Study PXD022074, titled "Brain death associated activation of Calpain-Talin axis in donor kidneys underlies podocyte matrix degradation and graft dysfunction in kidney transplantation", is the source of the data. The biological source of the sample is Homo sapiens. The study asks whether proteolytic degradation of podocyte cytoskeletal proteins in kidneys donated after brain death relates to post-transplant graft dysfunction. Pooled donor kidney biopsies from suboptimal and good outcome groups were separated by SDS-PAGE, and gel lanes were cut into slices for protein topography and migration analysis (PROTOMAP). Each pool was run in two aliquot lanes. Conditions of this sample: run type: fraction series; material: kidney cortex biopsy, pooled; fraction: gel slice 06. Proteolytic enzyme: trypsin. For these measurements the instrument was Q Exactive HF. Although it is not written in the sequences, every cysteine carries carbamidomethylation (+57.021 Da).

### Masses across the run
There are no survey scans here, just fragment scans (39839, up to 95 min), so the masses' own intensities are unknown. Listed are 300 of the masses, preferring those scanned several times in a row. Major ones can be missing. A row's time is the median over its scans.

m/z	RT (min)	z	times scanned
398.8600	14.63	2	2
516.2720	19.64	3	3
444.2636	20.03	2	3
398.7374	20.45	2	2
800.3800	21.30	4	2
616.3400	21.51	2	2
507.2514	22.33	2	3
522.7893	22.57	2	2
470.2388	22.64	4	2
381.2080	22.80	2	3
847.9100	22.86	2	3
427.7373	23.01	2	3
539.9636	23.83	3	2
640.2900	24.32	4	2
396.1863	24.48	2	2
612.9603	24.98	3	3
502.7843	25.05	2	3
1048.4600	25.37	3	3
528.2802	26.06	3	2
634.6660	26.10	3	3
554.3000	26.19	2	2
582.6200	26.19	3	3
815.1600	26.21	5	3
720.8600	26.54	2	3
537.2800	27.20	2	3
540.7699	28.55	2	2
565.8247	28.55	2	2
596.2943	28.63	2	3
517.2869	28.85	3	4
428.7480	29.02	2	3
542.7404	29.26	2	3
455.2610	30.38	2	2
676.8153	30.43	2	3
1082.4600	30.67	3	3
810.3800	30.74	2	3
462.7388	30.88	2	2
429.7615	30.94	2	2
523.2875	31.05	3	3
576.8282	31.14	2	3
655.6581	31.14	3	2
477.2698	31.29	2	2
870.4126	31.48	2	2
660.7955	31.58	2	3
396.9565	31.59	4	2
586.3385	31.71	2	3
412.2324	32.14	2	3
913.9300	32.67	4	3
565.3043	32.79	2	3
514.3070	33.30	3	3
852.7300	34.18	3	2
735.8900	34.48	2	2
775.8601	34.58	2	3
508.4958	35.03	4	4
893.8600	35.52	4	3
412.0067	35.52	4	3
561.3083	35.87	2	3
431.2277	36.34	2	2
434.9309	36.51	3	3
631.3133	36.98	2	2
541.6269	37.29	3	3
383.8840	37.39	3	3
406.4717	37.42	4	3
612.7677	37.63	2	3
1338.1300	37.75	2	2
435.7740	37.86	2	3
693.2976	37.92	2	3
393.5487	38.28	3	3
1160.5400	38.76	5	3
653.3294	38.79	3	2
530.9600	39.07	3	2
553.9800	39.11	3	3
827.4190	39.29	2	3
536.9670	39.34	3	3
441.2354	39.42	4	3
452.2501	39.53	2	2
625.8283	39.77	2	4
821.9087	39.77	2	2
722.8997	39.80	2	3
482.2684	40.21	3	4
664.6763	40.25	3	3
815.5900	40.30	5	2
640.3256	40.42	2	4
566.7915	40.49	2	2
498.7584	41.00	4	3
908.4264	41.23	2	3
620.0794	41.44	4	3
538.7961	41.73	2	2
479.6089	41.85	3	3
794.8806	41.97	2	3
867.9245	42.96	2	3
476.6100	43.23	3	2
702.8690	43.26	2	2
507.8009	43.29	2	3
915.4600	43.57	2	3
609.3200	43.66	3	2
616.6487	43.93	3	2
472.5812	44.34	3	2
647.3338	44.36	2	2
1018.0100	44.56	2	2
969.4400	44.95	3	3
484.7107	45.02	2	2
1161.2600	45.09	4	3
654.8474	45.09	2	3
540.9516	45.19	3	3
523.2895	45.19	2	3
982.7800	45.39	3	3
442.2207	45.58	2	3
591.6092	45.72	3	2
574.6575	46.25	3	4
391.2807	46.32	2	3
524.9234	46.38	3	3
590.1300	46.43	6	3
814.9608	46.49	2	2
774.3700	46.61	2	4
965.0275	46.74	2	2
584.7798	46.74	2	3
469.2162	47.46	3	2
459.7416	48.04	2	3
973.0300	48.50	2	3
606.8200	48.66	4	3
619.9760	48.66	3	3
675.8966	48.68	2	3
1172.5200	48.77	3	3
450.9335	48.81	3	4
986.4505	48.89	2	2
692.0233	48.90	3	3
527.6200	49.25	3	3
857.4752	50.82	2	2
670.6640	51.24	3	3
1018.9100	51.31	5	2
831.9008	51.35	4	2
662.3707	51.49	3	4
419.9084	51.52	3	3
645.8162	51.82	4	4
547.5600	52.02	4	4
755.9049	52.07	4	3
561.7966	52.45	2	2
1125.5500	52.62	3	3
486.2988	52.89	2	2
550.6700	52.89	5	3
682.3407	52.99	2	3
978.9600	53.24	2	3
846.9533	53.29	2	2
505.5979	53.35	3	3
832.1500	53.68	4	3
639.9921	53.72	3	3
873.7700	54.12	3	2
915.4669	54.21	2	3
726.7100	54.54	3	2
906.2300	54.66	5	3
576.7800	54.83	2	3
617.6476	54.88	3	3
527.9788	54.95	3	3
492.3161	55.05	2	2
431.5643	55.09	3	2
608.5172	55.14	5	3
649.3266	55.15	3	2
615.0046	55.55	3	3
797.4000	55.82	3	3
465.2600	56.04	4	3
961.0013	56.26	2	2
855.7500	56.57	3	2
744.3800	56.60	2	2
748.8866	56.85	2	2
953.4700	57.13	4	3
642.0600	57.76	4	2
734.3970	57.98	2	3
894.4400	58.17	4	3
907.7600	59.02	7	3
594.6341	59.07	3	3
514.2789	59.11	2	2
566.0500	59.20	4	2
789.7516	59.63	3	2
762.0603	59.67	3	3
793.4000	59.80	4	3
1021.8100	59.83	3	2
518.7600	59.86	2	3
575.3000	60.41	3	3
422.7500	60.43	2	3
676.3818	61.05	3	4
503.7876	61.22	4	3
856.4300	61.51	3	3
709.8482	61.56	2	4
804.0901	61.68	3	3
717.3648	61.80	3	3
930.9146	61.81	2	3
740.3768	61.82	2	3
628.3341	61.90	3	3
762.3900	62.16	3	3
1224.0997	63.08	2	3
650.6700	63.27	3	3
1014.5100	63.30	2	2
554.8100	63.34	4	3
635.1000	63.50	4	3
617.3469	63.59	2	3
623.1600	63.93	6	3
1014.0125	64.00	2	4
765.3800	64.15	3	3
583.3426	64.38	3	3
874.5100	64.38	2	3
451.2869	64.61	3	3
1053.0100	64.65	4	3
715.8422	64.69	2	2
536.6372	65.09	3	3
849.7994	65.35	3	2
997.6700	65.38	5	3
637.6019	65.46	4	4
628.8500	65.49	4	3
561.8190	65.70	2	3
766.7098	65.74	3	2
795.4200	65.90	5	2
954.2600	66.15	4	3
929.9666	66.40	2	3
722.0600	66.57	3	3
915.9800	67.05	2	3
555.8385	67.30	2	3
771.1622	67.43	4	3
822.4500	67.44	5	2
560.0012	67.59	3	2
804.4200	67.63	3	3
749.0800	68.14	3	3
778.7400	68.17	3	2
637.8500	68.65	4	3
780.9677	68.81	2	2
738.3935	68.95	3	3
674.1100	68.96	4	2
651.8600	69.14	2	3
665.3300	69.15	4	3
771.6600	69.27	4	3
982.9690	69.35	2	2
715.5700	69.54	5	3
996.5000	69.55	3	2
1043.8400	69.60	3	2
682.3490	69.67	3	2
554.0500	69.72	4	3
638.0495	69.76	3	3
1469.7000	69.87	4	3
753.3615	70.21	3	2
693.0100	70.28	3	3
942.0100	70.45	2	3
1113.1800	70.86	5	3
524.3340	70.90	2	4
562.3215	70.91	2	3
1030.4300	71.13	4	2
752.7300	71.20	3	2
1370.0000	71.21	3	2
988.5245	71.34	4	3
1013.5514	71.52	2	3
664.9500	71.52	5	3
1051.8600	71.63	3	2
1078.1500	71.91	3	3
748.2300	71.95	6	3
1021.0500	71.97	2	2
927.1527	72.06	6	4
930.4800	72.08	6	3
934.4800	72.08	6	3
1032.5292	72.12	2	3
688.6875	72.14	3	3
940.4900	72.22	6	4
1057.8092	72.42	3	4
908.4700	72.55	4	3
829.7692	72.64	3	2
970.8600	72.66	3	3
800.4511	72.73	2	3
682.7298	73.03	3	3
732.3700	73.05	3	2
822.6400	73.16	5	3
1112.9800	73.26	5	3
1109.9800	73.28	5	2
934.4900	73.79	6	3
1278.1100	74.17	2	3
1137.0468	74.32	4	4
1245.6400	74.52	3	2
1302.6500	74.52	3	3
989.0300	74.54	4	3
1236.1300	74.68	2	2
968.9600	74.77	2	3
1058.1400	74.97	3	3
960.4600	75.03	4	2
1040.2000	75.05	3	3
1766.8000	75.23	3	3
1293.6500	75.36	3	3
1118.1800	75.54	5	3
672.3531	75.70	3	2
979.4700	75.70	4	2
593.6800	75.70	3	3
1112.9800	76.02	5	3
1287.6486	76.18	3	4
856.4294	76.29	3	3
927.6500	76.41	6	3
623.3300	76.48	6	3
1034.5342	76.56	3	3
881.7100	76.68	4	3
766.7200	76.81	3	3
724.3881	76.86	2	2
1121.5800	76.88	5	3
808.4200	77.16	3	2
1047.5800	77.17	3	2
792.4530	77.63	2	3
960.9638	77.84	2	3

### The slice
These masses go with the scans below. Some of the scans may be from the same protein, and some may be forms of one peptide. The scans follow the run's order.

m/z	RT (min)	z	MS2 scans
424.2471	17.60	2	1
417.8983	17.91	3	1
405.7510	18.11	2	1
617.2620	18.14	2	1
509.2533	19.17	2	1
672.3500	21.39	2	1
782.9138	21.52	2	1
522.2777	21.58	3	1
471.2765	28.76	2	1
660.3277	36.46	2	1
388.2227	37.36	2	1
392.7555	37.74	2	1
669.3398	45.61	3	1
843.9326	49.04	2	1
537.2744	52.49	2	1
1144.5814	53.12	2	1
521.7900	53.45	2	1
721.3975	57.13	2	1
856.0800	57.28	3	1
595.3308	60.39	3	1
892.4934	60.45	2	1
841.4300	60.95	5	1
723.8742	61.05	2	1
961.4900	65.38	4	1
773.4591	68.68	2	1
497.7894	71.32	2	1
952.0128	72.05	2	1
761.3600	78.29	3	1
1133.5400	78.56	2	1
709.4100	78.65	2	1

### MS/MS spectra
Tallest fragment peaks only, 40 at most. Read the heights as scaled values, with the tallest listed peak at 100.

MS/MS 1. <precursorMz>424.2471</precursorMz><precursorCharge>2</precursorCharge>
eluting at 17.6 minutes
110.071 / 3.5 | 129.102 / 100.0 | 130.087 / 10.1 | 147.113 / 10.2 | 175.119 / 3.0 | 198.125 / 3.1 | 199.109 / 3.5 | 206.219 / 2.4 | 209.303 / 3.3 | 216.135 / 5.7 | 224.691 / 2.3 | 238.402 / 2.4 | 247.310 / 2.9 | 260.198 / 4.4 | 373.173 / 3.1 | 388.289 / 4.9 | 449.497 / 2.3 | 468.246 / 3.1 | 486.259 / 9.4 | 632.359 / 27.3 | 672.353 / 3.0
Ion assignments: 147.11 is y1 | 260.20 is y2 | 388.29 is y3 | 632.36 is y5 | 216.14 is b2 | 129.10 is y1-H2O | 130.09 is y1-NH3 | 198.13 is b2-H2O | 199.11 is b2-NH3 | 373.17 is int. KDE | 486.26 is int. DEKL
First choice: SKDEKLK - very likely

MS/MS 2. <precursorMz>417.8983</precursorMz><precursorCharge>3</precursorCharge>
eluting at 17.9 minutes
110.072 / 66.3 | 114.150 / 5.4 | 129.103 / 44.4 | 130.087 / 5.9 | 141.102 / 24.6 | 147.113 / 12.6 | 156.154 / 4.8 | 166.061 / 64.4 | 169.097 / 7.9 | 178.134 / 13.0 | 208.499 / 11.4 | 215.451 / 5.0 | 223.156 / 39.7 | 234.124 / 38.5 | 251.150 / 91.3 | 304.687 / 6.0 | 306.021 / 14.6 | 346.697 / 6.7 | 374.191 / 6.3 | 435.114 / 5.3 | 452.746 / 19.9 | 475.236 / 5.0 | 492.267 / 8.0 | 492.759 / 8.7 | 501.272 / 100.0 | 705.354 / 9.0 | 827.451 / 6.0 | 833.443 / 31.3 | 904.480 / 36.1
Ion assignments: 147.11 is y1 | 705.35 is y6 | 833.44 is y7 | 904.48 is y8 | 452.75 is y8 2+ | 501.27 is y9 2+ | 251.15 is b2 | 129.10 is y1-H2O | 130.09 is y1-NH3 | 492.27 is y9-H2O 2+ | 492.76 is y9-NH3 2+ | 223.16 is a2 | 141.10 is int. PA-CO | 169.10 is int. PA | 110.07 is imm. H
First choice: LHPAKDREGTK - near certain

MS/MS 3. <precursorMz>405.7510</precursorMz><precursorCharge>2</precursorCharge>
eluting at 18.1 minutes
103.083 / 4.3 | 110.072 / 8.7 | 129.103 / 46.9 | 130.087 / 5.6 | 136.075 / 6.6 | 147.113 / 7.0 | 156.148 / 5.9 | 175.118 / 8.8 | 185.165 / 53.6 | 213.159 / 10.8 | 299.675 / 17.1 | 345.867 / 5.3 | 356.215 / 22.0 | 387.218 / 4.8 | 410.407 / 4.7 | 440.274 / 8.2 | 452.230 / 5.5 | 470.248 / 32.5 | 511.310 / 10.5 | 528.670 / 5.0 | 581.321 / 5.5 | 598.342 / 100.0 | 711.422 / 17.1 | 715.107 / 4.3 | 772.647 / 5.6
Ion assignments: 147.11 is y1 | 440.27 is y3 | 511.31 is y4 | 598.34 is y5 | 299.68 is y5 2+ | 711.42 is y6 | 356.22 is y6 2+ | 213.16 is b2 | 129.10 is y1-H2O | 130.09 is y1-NH3 | 581.32 is y5-NH3 | 185.17 is a2 | 110.07 is imm. H
First choice: VLSAHRK - near certain

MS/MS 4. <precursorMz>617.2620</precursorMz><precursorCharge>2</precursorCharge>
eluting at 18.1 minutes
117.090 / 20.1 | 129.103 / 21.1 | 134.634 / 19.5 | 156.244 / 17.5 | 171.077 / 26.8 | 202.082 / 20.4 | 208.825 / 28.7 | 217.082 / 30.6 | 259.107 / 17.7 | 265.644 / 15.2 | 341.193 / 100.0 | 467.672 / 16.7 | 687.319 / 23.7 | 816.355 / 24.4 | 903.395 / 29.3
Ion assignments: 341.19 is y3 | 687.32 is y6 | 816.36 is y7 | 903.40 is y8 | 217.08 is b2 | 129.10 is y1-H2O | 202.08 is int. NS
First choice: TDNSESCVHGK - near certain

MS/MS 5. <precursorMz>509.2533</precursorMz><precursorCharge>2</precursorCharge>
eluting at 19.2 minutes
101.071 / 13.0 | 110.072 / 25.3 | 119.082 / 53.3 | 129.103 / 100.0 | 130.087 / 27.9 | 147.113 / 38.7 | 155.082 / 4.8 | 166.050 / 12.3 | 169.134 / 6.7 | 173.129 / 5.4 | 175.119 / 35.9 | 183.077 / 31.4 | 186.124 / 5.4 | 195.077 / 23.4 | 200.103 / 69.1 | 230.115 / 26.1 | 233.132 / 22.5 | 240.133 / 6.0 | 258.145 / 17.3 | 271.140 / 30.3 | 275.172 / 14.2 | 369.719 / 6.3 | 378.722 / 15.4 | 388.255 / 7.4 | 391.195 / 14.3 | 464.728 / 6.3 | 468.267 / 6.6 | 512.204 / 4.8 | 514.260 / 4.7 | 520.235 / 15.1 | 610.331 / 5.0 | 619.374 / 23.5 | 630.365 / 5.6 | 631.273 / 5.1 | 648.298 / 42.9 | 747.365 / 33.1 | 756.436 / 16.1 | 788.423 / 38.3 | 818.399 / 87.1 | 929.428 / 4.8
Ion assignments: 175.12 is y1 | 391.20 is y3 | 520.24 is y4 | 648.30 is y5 | 747.37 is y6 | 818.40 is y7 | 200.10 is b2 | 271.14 is b3 | 631.27 is y5-NH3 | 929.43 is y8-NH3 | 464.73 is y8-H2O 2+ | 183.08 is b2-NH3 | 101.07 is imm. Q
First choice: AQAVQESER - near certain

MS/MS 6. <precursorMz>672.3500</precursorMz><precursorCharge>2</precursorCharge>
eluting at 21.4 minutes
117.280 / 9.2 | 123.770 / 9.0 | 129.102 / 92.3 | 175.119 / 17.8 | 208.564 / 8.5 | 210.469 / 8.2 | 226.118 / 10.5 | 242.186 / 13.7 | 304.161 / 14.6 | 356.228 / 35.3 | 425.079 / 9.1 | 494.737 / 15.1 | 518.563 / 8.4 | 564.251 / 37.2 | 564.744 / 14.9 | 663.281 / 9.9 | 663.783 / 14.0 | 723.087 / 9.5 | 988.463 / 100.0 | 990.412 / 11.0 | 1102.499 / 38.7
Ion assignments: 175.12 is y1 | 304.16 is y2 | 988.46 is y8 | 494.74 is y8 2+ | 242.19 is b2 | 356.23 is b3 | 226.12 is int. PQ
First choice: LKNPQTQTEER - very likely

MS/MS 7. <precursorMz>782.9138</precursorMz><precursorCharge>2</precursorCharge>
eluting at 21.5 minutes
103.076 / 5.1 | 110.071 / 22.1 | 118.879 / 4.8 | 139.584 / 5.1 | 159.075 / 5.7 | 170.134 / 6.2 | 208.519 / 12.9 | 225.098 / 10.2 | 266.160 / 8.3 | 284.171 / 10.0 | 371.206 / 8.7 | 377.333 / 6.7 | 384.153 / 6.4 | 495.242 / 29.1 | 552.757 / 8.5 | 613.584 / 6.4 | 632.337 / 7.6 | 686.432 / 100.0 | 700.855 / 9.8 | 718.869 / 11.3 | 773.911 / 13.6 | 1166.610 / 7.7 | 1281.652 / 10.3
Ion assignments: 284.17 is y2 | 371.21 is y3 | 159.08 is b2 | 1281.65 is b13 | 266.16 is y2-H2O | 632.34 is b13-H2O 2+ | 700.86 is b14-H2O 2+ | 773.91 is precursor-H2O 2+ | 110.07 is imm. H
First choice: SATSSASRPHVLSHK - toss-up

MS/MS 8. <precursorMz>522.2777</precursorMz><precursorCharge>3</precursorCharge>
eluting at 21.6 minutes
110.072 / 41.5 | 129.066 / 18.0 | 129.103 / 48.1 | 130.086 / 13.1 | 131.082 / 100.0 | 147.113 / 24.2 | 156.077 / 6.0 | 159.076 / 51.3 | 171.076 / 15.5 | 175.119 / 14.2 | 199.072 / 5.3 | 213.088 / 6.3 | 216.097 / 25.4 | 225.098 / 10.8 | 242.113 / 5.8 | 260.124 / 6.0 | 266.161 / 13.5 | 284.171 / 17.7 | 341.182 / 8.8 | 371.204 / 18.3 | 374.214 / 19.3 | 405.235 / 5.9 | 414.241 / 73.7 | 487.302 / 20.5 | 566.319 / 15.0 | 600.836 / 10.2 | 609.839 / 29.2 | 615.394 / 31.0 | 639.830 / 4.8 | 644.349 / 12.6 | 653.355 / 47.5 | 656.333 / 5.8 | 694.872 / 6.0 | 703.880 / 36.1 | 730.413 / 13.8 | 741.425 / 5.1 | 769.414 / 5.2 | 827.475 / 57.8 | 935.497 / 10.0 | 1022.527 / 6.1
Ion assignments: 147.11 is y1 | 284.17 is y2 | 371.20 is y3 | 566.32 is y10 2+ | 609.84 is y11 2+ | 653.36 is y12 2+ | 703.88 is y13 2+ | 159.08 is b2 | 260.12 is b3 | 129.10 is y1-H2O | 130.09 is y1-NH3 | 266.16 is y2-H2O | 600.84 is y11-H2O 2+ | 644.35 is y12-H2O 2+ | 694.87 is y13-H2O 2+ | 242.11 is b3-H2O | 131.08 is a2 | 225.10 is int. SH | 110.07 is imm. H
First choice: SATSSASRPHVLSHK - near certain

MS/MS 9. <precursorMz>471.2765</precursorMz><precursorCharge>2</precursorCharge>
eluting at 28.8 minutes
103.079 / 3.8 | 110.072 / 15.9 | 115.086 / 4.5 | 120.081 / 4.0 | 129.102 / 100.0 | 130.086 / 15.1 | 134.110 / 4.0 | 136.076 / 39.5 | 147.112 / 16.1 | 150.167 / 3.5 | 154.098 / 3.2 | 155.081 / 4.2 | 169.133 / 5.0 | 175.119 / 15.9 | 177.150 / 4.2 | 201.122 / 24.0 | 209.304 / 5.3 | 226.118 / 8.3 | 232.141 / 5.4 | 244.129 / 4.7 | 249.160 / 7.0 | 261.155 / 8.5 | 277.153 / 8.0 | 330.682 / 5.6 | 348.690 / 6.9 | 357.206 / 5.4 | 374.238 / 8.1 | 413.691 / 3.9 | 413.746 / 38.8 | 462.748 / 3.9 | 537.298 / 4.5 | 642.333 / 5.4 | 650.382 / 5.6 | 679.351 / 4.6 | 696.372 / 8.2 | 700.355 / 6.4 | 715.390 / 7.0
Ion assignments: 147.11 is y1 | 261.16 is y2 | 374.24 is y3 | 537.30 is y4 | 650.38 is y5 | 129.10 is y1-H2O | 130.09 is y1-NH3 | 244.13 is y2-NH3 | 136.08 is imm. Y
First choice: KYIYLNK - near certain

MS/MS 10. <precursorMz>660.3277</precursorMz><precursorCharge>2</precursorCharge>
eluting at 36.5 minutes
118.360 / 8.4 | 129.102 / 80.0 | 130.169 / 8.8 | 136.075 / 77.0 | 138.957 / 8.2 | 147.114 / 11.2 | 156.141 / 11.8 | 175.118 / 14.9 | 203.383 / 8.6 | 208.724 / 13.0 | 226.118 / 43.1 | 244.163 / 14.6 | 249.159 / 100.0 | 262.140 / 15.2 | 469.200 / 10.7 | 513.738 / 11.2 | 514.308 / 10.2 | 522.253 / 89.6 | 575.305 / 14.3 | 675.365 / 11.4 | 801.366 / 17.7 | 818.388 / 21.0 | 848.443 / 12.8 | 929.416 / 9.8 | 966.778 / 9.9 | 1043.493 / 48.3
Ion assignments: 147.11 is y1 | 262.14 is y2 | 575.31 is y5 | 818.39 is y7 | 1043.49 is y9 | 522.25 is y9 2+ | 129.10 is y1-H2O | 801.37 is y7-NH3 | 929.42 is y8-NH3 | 513.74 is y9-NH3 2+ | 249.16 is a2 | 226.12 is int. PQ | 469.20 is int. PQQD | 136.08 is imm. Y
First choice: YIPQQDALEDK - very likely

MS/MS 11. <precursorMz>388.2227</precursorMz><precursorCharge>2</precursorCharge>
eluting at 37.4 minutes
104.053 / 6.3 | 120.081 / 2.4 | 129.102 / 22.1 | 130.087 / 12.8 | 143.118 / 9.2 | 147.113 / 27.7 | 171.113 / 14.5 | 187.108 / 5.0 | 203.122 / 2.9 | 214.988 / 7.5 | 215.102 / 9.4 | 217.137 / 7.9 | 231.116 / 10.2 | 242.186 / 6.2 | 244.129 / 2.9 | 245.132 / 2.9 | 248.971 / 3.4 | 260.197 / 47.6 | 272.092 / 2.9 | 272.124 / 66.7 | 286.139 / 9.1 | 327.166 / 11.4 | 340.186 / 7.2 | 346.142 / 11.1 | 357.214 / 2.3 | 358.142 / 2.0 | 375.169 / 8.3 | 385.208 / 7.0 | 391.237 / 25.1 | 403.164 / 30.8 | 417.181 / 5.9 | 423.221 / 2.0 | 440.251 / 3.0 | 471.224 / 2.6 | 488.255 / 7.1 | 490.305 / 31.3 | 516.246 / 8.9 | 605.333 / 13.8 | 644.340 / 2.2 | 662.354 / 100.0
Ion assignments: 147.11 is y1 | 260.20 is y2 | 391.24 is y3 | 490.31 is y4 | 605.33 is y5 | 662.35 is y6 | 171.11 is b2 | 286.14 is b3 | 385.21 is b4 | 516.25 is b5 | 129.10 is y1-H2O | 130.09 is y1-NH3 | 242.19 is y2-H2O | 644.34 is y6-H2O | 143.12 is a2 | 357.21 is a4 | 488.26 is a5 | 187.11 is int. DV-CO | 203.12 is int. VM-CO | 215.10 is int. DV | 217.14 is int. ML-CO | 231.12 is int. VM | 245.13 is int. ML | 272.12 is int. GDV | 346.14 is int. DVM | 403.16 is int. GDVM | 104.05 is imm. M
First choice: IGDVMLK - near certain

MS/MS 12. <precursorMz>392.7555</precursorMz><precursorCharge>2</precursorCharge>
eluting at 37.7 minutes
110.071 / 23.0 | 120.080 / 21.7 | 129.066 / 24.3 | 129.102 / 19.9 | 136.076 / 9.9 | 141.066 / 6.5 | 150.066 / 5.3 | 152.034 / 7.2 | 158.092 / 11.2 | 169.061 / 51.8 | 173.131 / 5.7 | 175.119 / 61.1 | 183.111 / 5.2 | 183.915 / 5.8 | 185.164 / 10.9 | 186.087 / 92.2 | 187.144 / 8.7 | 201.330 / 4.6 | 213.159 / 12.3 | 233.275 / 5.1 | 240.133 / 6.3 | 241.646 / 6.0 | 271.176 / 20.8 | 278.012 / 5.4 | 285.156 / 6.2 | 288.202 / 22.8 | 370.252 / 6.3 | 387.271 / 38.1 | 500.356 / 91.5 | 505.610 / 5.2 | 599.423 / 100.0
Ion assignments: 175.12 is y1 | 288.20 is y2 | 387.27 is y3 | 500.36 is y4 | 599.42 is y5 | 186.09 is b2 | 285.16 is b3 | 271.18 is y2-NH3 | 169.06 is b2-NH3 | 158.09 is a2 | 185.16 is int. VL-CO | 213.16 is int. VL
First choice: GQVLVLR - near certain

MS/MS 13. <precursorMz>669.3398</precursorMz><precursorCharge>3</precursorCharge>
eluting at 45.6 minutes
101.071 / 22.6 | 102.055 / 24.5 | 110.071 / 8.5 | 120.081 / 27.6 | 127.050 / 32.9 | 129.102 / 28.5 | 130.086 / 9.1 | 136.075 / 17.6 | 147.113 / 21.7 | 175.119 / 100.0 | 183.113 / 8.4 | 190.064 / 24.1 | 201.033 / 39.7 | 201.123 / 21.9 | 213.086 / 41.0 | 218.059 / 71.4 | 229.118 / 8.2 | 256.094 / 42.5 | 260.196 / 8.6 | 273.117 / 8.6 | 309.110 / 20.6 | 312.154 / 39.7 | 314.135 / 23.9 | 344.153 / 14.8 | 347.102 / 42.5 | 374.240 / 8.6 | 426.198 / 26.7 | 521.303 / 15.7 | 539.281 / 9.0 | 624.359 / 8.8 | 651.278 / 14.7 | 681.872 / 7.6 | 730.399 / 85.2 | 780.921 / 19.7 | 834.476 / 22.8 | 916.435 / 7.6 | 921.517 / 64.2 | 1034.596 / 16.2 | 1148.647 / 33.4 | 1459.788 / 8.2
Ion assignments: 147.11 is y1 | 260.20 is y2 | 374.24 is y3 | 521.30 is y4 | 834.48 is y7 | 921.52 is y8 | 1034.60 is y9 | 1148.65 is y10 | 624.36 is y11 2+ | 681.87 is y12 2+ | 1459.79 is y13 | 730.40 is y13 2+ | 780.92 is y14 2+ | 218.06 is b2 | 347.10 is b3 | 129.10 is y1-H2O | 130.09 is y1-NH3 | 190.06 is a2 | 183.11 is int. VT-H2O | 201.12 is int. VT | 213.09 is int. PD | 229.12 is int. EV | 273.12 is int. SGQ | 312.15 is int. PDV | 314.14 is int. TPD | 426.20 is int. PDVN | 539.28 is int. PDVNI | 101.07 is imm. Q | 102.06 is imm. E | 120.08 is imm. F
First choice: GCEVTPDVNISGQKFNIK - near certain

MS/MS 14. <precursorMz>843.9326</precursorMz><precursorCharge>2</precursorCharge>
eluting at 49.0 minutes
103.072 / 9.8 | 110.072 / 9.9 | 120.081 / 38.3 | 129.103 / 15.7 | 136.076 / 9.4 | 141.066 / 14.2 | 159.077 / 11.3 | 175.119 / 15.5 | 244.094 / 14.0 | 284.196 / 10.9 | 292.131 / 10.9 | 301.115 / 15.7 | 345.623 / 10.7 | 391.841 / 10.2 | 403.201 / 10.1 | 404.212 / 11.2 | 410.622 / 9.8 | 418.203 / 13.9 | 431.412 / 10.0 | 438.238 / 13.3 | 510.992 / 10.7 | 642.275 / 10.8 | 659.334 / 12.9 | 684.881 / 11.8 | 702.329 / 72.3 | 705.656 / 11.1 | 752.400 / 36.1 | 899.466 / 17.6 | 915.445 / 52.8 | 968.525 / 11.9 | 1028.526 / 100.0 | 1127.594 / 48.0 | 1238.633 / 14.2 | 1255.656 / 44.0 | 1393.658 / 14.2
Ion assignments: 175.12 is y1 | 418.20 is y4 | 702.33 is y6 | 915.45 is y8 | 1028.53 is y9 | 1127.59 is y10 | 1255.66 is y11 | 684.88 is y12 2+ | 659.33 is b7 | 1238.63 is y11-NH3 | 244.09 is b3-H2O | 301.12 is b4-H2O | 110.07 is imm. H | 120.08 is imm. F
First choice: SSSGLQVLNVHFGGER - near certain

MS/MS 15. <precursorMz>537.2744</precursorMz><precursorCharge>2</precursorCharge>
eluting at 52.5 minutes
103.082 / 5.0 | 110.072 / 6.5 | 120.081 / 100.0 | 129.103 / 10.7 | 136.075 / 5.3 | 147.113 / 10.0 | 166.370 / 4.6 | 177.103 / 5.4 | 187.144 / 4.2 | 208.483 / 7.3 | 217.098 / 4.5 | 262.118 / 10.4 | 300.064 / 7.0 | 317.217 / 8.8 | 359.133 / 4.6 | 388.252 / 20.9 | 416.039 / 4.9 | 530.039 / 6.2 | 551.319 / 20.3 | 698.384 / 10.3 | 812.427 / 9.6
Ion assignments: 147.11 is y1 | 317.22 is y3 | 388.25 is y4 | 551.32 is y5 | 698.38 is y6 | 812.43 is y7 | 262.12 is b3 | 129.10 is y1-H2O | 359.13 is b4-NH3 | 120.08 is imm. F | 136.08 is imm. Y
First choice: GGFNFYAGLK - near certain

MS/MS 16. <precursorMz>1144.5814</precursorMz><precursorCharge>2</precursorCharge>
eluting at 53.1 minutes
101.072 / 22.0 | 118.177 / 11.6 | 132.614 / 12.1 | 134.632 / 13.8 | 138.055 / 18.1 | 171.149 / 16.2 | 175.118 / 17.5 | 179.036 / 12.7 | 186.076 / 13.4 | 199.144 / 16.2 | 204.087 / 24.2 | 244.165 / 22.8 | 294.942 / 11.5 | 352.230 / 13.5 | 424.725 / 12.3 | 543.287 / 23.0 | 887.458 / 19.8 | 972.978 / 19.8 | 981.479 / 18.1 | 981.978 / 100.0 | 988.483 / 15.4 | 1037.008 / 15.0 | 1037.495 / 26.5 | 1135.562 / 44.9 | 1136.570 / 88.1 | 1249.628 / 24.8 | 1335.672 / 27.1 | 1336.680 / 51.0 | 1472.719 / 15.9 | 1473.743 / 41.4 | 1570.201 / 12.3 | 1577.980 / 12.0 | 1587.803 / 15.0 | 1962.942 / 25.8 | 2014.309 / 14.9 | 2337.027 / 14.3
Ion assignments: 175.12 is y1 | 543.29 is y5 | 887.46 is y9 | 1135.56 is y11 | 1335.67 is y13 | 981.48 is y18 2+ | 199.14 is b2 | 972.98 is y18-NH3 2+ | 1037.01 is y19-NH3 2+ | 1136.57 is b10-NH3 | 171.15 is a2 | 101.07 is imm. Q
First choice: VVQPMFNHSIFTSAVSPAAER - very likely

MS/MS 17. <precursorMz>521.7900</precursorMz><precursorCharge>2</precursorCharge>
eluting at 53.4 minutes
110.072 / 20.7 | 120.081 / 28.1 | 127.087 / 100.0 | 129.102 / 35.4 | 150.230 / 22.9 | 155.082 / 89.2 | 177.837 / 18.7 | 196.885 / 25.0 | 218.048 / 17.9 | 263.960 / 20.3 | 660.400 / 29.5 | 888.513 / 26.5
Ion assignments: 660.40 is y6 | 888.51 is y8 | 155.08 is b2 | 129.10 is y1-H2O | 127.09 is a2
First choice: GPLDLIETGK - toss-up

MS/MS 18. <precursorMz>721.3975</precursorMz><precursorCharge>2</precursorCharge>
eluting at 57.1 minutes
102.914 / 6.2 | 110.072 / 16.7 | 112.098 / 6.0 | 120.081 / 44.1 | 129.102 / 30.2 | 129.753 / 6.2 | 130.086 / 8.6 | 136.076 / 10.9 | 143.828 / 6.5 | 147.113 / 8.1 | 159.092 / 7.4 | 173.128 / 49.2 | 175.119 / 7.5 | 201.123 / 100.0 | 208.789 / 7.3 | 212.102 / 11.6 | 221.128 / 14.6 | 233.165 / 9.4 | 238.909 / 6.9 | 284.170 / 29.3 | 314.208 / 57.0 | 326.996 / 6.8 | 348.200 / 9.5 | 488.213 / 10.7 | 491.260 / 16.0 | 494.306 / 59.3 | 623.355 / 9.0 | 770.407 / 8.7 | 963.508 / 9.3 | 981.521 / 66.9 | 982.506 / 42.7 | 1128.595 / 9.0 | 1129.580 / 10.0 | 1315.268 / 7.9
Ion assignments: 147.11 is y1 | 284.17 is y2 | 494.31 is y4 | 623.36 is y5 | 770.41 is y6 | 981.52 is y8 | 491.26 is y8 2+ | 1128.60 is y9 | 201.12 is b2 | 314.21 is b3 | 129.10 is y1-H2O | 130.09 is y1-NH3 | 963.51 is y8-H2O | 173.13 is a2 | 212.10 is int. PN | 348.20 is int. PLH | 488.21 is int. PNFE | 110.07 is imm. H | 120.08 is imm. F
First choice: SLIFPNFEPLHK - near certain

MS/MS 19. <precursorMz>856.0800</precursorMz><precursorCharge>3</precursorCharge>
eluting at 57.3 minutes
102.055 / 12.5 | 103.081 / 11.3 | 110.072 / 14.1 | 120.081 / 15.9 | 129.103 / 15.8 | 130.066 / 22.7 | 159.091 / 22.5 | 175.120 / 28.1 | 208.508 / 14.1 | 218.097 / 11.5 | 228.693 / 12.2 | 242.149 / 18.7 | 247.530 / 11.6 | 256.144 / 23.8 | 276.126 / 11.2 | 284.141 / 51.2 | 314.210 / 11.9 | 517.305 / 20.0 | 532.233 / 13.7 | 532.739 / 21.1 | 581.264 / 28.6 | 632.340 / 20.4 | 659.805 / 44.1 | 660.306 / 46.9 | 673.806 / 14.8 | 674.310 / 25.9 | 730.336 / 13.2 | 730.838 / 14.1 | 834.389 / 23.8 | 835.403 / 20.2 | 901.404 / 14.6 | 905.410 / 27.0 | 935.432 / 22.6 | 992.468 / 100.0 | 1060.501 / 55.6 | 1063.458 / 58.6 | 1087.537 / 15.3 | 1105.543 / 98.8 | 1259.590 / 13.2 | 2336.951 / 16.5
Ion assignments: no ion series assigned
First choice: no confident match

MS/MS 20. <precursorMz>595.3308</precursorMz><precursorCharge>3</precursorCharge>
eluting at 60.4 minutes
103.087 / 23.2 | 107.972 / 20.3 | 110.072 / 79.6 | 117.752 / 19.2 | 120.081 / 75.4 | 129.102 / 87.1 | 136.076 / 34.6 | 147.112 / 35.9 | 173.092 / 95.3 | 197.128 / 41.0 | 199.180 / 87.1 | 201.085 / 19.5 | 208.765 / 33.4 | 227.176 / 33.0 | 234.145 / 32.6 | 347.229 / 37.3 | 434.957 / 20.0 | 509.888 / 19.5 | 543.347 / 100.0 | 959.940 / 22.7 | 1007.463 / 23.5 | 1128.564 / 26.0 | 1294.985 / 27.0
Ion assignments: 147.11 is y1 | 234.15 is y2 | 347.23 is y3 | 543.35 is y5 | 201.09 is b2 | 1128.56 is b10 | 129.10 is y1-H2O | 173.09 is a2 | 197.13 is int. PV | 199.18 is int. LL-CO | 227.18 is int. LL | 110.07 is imm. H | 136.08 is imm. Y
First choice: AEYLHTWGGLLPVISK - very likely

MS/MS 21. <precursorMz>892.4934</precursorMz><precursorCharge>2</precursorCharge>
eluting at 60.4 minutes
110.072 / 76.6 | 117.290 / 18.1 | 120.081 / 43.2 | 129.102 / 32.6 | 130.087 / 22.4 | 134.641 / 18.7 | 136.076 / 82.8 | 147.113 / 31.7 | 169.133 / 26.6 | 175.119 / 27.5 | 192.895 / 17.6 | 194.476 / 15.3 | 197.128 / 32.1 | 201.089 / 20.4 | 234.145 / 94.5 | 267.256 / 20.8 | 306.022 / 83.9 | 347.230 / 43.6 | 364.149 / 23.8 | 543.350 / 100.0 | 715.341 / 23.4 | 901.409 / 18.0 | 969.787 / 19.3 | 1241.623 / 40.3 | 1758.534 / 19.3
Same neutral mass as scan 20, in a different charge state and at about the same time. The peaks in common include that scan's b2, y1, y2, y3 and y5.
Ion assignments: 147.11 is y1 | 234.15 is y2 | 347.23 is y3 | 543.35 is y5 | 201.09 is b2 | 364.15 is b3 | 715.34 is b6 | 901.41 is b7 | 1241.62 is b11 | 129.10 is y1-H2O | 130.09 is y1-NH3 | 169.13 is int. PV-CO | 197.13 is int. PV | 110.07 is imm. H | 136.08 is imm. Y
First choice: AEYLHTWGGLLPVISK - near certain

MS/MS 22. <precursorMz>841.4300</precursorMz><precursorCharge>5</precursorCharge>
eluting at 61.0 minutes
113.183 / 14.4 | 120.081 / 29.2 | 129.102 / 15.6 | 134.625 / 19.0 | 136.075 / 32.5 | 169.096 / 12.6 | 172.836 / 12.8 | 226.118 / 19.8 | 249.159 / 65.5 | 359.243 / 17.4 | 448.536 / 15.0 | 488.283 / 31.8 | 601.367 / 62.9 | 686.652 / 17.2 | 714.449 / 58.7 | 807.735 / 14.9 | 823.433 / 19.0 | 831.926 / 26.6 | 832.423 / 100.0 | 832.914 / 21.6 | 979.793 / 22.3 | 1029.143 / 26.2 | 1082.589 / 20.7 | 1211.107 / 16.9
Ion assignments: 359.24 is y3 | 488.28 is y4 | 601.37 is y5 | 714.45 is y6 | 249.16 is a2 | 169.10 is int. PA | 226.12 is int. PQ | 120.08 is imm. F | 136.08 is imm. Y
First choice: YIPQQDALEDKIVEFHHNHIGQTPAESDFQLLEIAR as its M+1 isotope - toss-up; else YIPQQDALEDKIVEFHHN[Deamidated]HIGQTPAESDFQLLEIAR - long shot
Deamidation and a 13C precursor both add about 1 Da.

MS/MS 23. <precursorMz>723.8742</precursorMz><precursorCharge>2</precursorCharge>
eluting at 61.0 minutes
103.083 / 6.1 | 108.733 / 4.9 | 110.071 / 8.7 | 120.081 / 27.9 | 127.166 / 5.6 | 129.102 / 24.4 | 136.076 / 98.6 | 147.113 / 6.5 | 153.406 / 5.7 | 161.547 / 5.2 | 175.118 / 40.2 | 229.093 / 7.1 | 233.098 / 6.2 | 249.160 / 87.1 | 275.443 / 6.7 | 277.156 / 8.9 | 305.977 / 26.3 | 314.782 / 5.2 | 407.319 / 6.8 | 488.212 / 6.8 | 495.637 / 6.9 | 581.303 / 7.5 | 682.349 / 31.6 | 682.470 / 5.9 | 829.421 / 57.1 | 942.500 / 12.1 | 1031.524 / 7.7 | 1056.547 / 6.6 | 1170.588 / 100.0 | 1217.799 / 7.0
Ion assignments: 175.12 is y1 | 581.30 is y5 | 682.35 is y6 | 829.42 is y7 | 942.50 is y8 | 1056.55 is y9 | 1170.59 is y11 | 277.16 is b2 | 488.21 is b5-NH3 | 249.16 is a2 | 229.09 is int. GGN | 120.08 is imm. F | 136.08 is imm. Y
First choice: YIGGNLFTSAFTR - near certain

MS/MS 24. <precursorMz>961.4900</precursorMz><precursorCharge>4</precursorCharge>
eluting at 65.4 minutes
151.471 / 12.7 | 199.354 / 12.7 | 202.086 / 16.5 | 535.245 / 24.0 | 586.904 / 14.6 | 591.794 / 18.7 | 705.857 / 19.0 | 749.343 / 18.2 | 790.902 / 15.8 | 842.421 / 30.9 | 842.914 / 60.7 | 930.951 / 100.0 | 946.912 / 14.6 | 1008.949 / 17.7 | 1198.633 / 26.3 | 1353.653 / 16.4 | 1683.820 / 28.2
Ion assignments: 1683.82 is y14 | 842.42 is y14 2+ | 705.86 is b13 2+ | 790.90 is b15 2+ | 1353.65 is y11-NH3 | 535.25 is b10-H2O 2+ | 591.79 is b11-H2O 2+
First choice: SHQDNHPLASLPLLGYSLTIPSESENIQKDYVFK as its M+2 isotope - toss-up; else SHQDNHPLASLPLLGYSLTIPSESEN[Deamidated]IQKDYVFK as its M+1 isotope - long shot
Deamidation and a 13C precursor both add about 1 Da.

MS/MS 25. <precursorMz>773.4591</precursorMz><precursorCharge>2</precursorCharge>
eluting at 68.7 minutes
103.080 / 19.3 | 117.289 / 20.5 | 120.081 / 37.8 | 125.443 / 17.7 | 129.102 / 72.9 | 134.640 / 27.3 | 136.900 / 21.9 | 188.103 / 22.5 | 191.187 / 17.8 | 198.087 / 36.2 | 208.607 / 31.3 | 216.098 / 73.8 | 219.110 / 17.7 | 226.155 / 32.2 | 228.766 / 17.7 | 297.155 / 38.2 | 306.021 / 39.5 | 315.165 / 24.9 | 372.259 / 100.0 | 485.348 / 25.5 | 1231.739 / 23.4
Ion assignments: 372.26 is y3 | 485.35 is y4 | 1231.74 is y10 | 216.10 is b2 | 315.17 is b3 | 129.10 is y1-H2O | 198.09 is b2-H2O | 297.16 is b3-H2O | 188.10 is a2 | 226.16 is int. PK | 120.08 is imm. F
First choice: NTVFLIEMLLPKK - very likely

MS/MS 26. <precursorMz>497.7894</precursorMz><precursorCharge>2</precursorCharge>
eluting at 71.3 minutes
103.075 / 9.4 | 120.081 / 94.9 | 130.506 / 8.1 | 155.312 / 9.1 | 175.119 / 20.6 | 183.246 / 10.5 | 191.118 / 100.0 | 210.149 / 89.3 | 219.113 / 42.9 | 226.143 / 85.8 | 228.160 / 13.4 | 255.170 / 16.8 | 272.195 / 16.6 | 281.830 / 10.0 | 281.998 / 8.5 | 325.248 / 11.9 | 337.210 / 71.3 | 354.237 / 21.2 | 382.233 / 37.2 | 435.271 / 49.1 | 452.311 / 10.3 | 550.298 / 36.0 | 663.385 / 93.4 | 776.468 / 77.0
Ion assignments: 175.12 is y1 | 435.27 is y3 | 550.30 is y4 | 663.39 is y5 | 776.47 is y6 | 219.11 is b2 | 191.12 is a2 | 120.08 is imm. F
First choice: AFILDLFR - near certain

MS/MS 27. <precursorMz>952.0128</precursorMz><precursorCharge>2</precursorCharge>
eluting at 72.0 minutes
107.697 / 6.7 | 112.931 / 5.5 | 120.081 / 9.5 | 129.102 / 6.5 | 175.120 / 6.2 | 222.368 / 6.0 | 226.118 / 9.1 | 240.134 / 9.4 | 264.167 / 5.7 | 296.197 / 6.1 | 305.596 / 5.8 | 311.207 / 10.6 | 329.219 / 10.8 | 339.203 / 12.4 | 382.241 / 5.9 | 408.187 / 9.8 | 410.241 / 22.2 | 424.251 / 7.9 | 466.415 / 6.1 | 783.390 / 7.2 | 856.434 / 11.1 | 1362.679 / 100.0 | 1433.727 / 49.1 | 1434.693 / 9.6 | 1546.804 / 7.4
Ion assignments: 175.12 is y1 | 856.43 is y7 | 1362.68 is y11 | 1433.73 is y12 | 1546.80 is y13 | 226.12 is b3-H2O | 339.20 is b4-H2O | 129.10 is a2 | 120.08 is imm. F
First choice: VGSIIAPYFVYLGAYNR - very likely

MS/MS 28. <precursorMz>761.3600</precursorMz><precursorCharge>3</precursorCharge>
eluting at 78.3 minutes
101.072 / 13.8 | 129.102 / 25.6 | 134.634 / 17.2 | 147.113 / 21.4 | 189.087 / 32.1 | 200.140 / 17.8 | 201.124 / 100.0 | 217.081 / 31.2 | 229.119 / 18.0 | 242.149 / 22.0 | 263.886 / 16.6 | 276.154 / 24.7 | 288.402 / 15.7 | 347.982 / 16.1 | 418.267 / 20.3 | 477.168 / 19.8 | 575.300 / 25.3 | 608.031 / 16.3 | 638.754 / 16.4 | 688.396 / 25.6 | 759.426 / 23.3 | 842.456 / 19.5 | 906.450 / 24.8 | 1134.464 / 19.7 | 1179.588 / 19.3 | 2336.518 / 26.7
Ion assignments: 147.11 is y1 | 276.15 is y2 | 575.30 is y5 | 688.40 is y6 | 759.43 is y7 | 906.45 is y8 | 217.08 is b2 | 477.17 is b4 | 1134.46 is b9 | 129.10 is y1-H2O | 842.46 is y8-CH4SO | 189.09 is a2 | 101.07 is imm. Q
First choice: SEMEKWVEDIQM[Oxidation]AIDLAEK as its M+1 isotope - very likely; else SEMEKWVEDIQ[Deamidated]M[Oxidation]AIDLAEK - long shot
Deamidation and a 13C precursor both add about 1 Da.

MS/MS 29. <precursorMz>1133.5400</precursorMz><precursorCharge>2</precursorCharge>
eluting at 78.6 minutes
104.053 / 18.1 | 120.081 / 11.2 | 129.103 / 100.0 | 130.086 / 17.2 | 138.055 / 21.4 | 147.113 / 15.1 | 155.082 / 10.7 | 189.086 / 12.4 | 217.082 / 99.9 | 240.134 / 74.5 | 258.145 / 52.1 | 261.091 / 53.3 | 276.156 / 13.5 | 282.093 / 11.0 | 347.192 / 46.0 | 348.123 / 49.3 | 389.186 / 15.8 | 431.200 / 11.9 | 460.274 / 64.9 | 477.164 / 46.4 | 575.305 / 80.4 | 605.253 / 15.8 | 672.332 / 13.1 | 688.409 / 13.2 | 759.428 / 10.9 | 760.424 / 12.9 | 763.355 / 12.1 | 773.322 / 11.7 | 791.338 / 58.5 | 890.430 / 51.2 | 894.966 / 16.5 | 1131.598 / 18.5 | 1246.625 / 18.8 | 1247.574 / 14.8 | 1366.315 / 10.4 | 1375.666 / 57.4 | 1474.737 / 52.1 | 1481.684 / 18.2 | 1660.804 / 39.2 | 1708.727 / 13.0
Ion assignments: 147.11 is y1 | 276.16 is y2 | 347.19 is y3 | 460.27 is y4 | 575.31 is y5 | 759.43 is y7 | 1131.60 is y10 | 1246.63 is y11 | 1375.67 is y12 | 1474.74 is y13 | 1660.80 is y14 | 894.97 is y15 2+ | 217.08 is b2 | 348.12 is b3 | 477.16 is b4 | 605.25 is b5 | 791.34 is b6 | 1247.57 is b10 | 129.10 is y1-H2O | 130.09 is y1-NH3 | 258.15 is y2-H2O | 773.32 is b6-H2O | 189.09 is a2 | 261.09 is int. EM | 389.19 is int. MEK | 104.05 is imm. M
First choice: SEMEKWVEDIQMAIDLAEK as its M+1 isotope - near certain

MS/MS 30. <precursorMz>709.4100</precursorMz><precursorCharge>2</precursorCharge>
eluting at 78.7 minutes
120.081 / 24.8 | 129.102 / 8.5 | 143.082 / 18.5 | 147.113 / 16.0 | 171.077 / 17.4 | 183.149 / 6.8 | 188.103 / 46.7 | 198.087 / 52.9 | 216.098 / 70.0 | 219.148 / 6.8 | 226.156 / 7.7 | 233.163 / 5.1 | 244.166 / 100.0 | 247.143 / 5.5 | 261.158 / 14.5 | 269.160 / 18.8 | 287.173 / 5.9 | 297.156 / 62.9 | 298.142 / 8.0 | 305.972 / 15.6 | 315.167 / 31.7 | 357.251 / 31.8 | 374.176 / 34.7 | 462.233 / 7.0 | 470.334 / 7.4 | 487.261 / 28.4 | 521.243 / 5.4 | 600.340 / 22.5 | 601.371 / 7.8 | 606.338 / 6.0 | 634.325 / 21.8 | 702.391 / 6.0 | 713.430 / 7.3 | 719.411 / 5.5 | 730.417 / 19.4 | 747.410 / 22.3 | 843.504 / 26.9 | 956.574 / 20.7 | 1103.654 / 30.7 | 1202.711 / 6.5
Compared with scan 25, the neutral mass is about 128.10 Da lighter. The peaks in common include that scan's b2 and b3. Shifted by that mass: that scan's y3 to 244.17 (y2 here), y4 to 357.25 (y3 here), y10 to 1103.65 (y9 here).
Ion assignments: 147.11 is y1 | 244.17 is y2 | 357.25 is y3 | 470.33 is y4 | 601.37 is y5 | 730.42 is y6 | 843.50 is y7 | 956.57 is y8 | 1103.65 is y9 | 1202.71 is y10 | 216.10 is b2 | 315.17 is b3 | 462.23 is b4 | 129.10 is y1-H2O | 226.16 is y2-H2O | 198.09 is b2-H2O | 297.16 is b3-H2O | 298.14 is b3-NH3 | 188.10 is a2 | 287.17 is a3 | 219.15 is int. VF-CO | 233.16 is int. FL-CO | 247.14 is int. VF | 261.16 is int. FL | 374.18 is int. IEM | 487.26 is int. LIEM | 120.08 is imm. F
First choice: NTVFLIEMLLPK - near certain

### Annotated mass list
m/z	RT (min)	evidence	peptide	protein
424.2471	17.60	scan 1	SKDEKLK	-
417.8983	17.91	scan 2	LHPAKDREGTK	FARP1
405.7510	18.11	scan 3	VLSAHRK	PHKA2
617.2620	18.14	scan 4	TDNSESCVHGK	ENPP1
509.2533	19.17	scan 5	AQAVQESER	PHLDB1
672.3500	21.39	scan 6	LKNPQTQTEER	RNF213
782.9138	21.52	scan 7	SATSSASRPHVLSHK (uncertain)	FARP1, if the peptide is right
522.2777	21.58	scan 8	SATSSASRPHVLSHK	FARP1
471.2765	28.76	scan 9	KYIYLNK	ENPP1
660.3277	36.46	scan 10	YIPQQDALEDK	FARP1
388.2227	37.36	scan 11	IGDVMLK	FARP1
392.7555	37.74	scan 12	GQVLVLR	AOC1
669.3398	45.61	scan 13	GCEVTPDVNISGQKFNIK	FERMT2
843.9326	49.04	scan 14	SSSGLQVLNVHFGGER	AOC1
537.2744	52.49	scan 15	GGFNFYAGLK	AOC1
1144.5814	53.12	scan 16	VVQPMFNHSIFTSAVSPAAER	SLC4A4 (or a close relative)
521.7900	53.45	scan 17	GPLDLIETGK (only a guess)	PHLDB1, if the peptide is right
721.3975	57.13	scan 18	SLIFPNFEPLHK	FARP1
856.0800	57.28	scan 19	unknown	-
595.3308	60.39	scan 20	AEYLHTWGGLLPVISK	ENPP1
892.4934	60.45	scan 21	AEYLHTWGGLLPVISK	ENPP1
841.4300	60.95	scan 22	YIPQQDALEDKIVEFHHNHIGQTPAESDFQLLEIAR as its M+1 isotope (only a guess)	FARP1, if the peptide is right
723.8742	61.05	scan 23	YIGGNLFTSAFTR	TEK
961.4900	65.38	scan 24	SHQDNHPLASLPLLGYSLTIPSESENIQKDYVFK as its M+2 isotope (only a guess)	FARP1, if the peptide is right
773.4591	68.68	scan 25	NTVFLIEMLLPKK	AOC1
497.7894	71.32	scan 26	AFILDLFR	SLC22A4
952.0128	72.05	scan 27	VGSIIAPYFVYLGAYNR	SLC22A4
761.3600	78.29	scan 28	SEMEKWVEDIQM[Oxidation]AIDLAEK as its M+1 isotope	FARP1
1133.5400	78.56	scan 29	SEMEKWVEDIQMAIDLAEK as its M+1 isotope	FARP1
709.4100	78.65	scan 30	NTVFLIEMLLPK	AOC1

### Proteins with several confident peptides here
- Scans 2, 8, 10, 11, 18, 28 and 29: 6 peptides of FERM, ARHGEF and pleckstrin domain-containing protein 1 (FARP1, Q9Y4F1). These scans cover residues 185-195, 229-239, 582-593, 623-629, 842-860 and 1026-1040 of its 1045 residues. Scans 7, 22 and 24 may belong here too.
- Scans 4, 9, 20 and 21: 3 peptides of Ectonucleotide pyrophosphatase/phosphodiesterase family member 1 (ENPP1, P22413). These scans cover residues 222-237, 433-439 and 862-872 of its 925 residues.
- Scans 12, 14, 15, 25 and 30: 5 peptides of Diamine oxidase [copper-containing] (AOC1, P19801). These scans cover residues 67-79, 330-345 and 437-453 of its 751 residues.
- Scans 26 and 27: 2 peptides of Solute carrier family 22 member 4 (SLC22A4, Q9H015). These scans cover residues 327-334 and 470-486 of its 551 residues.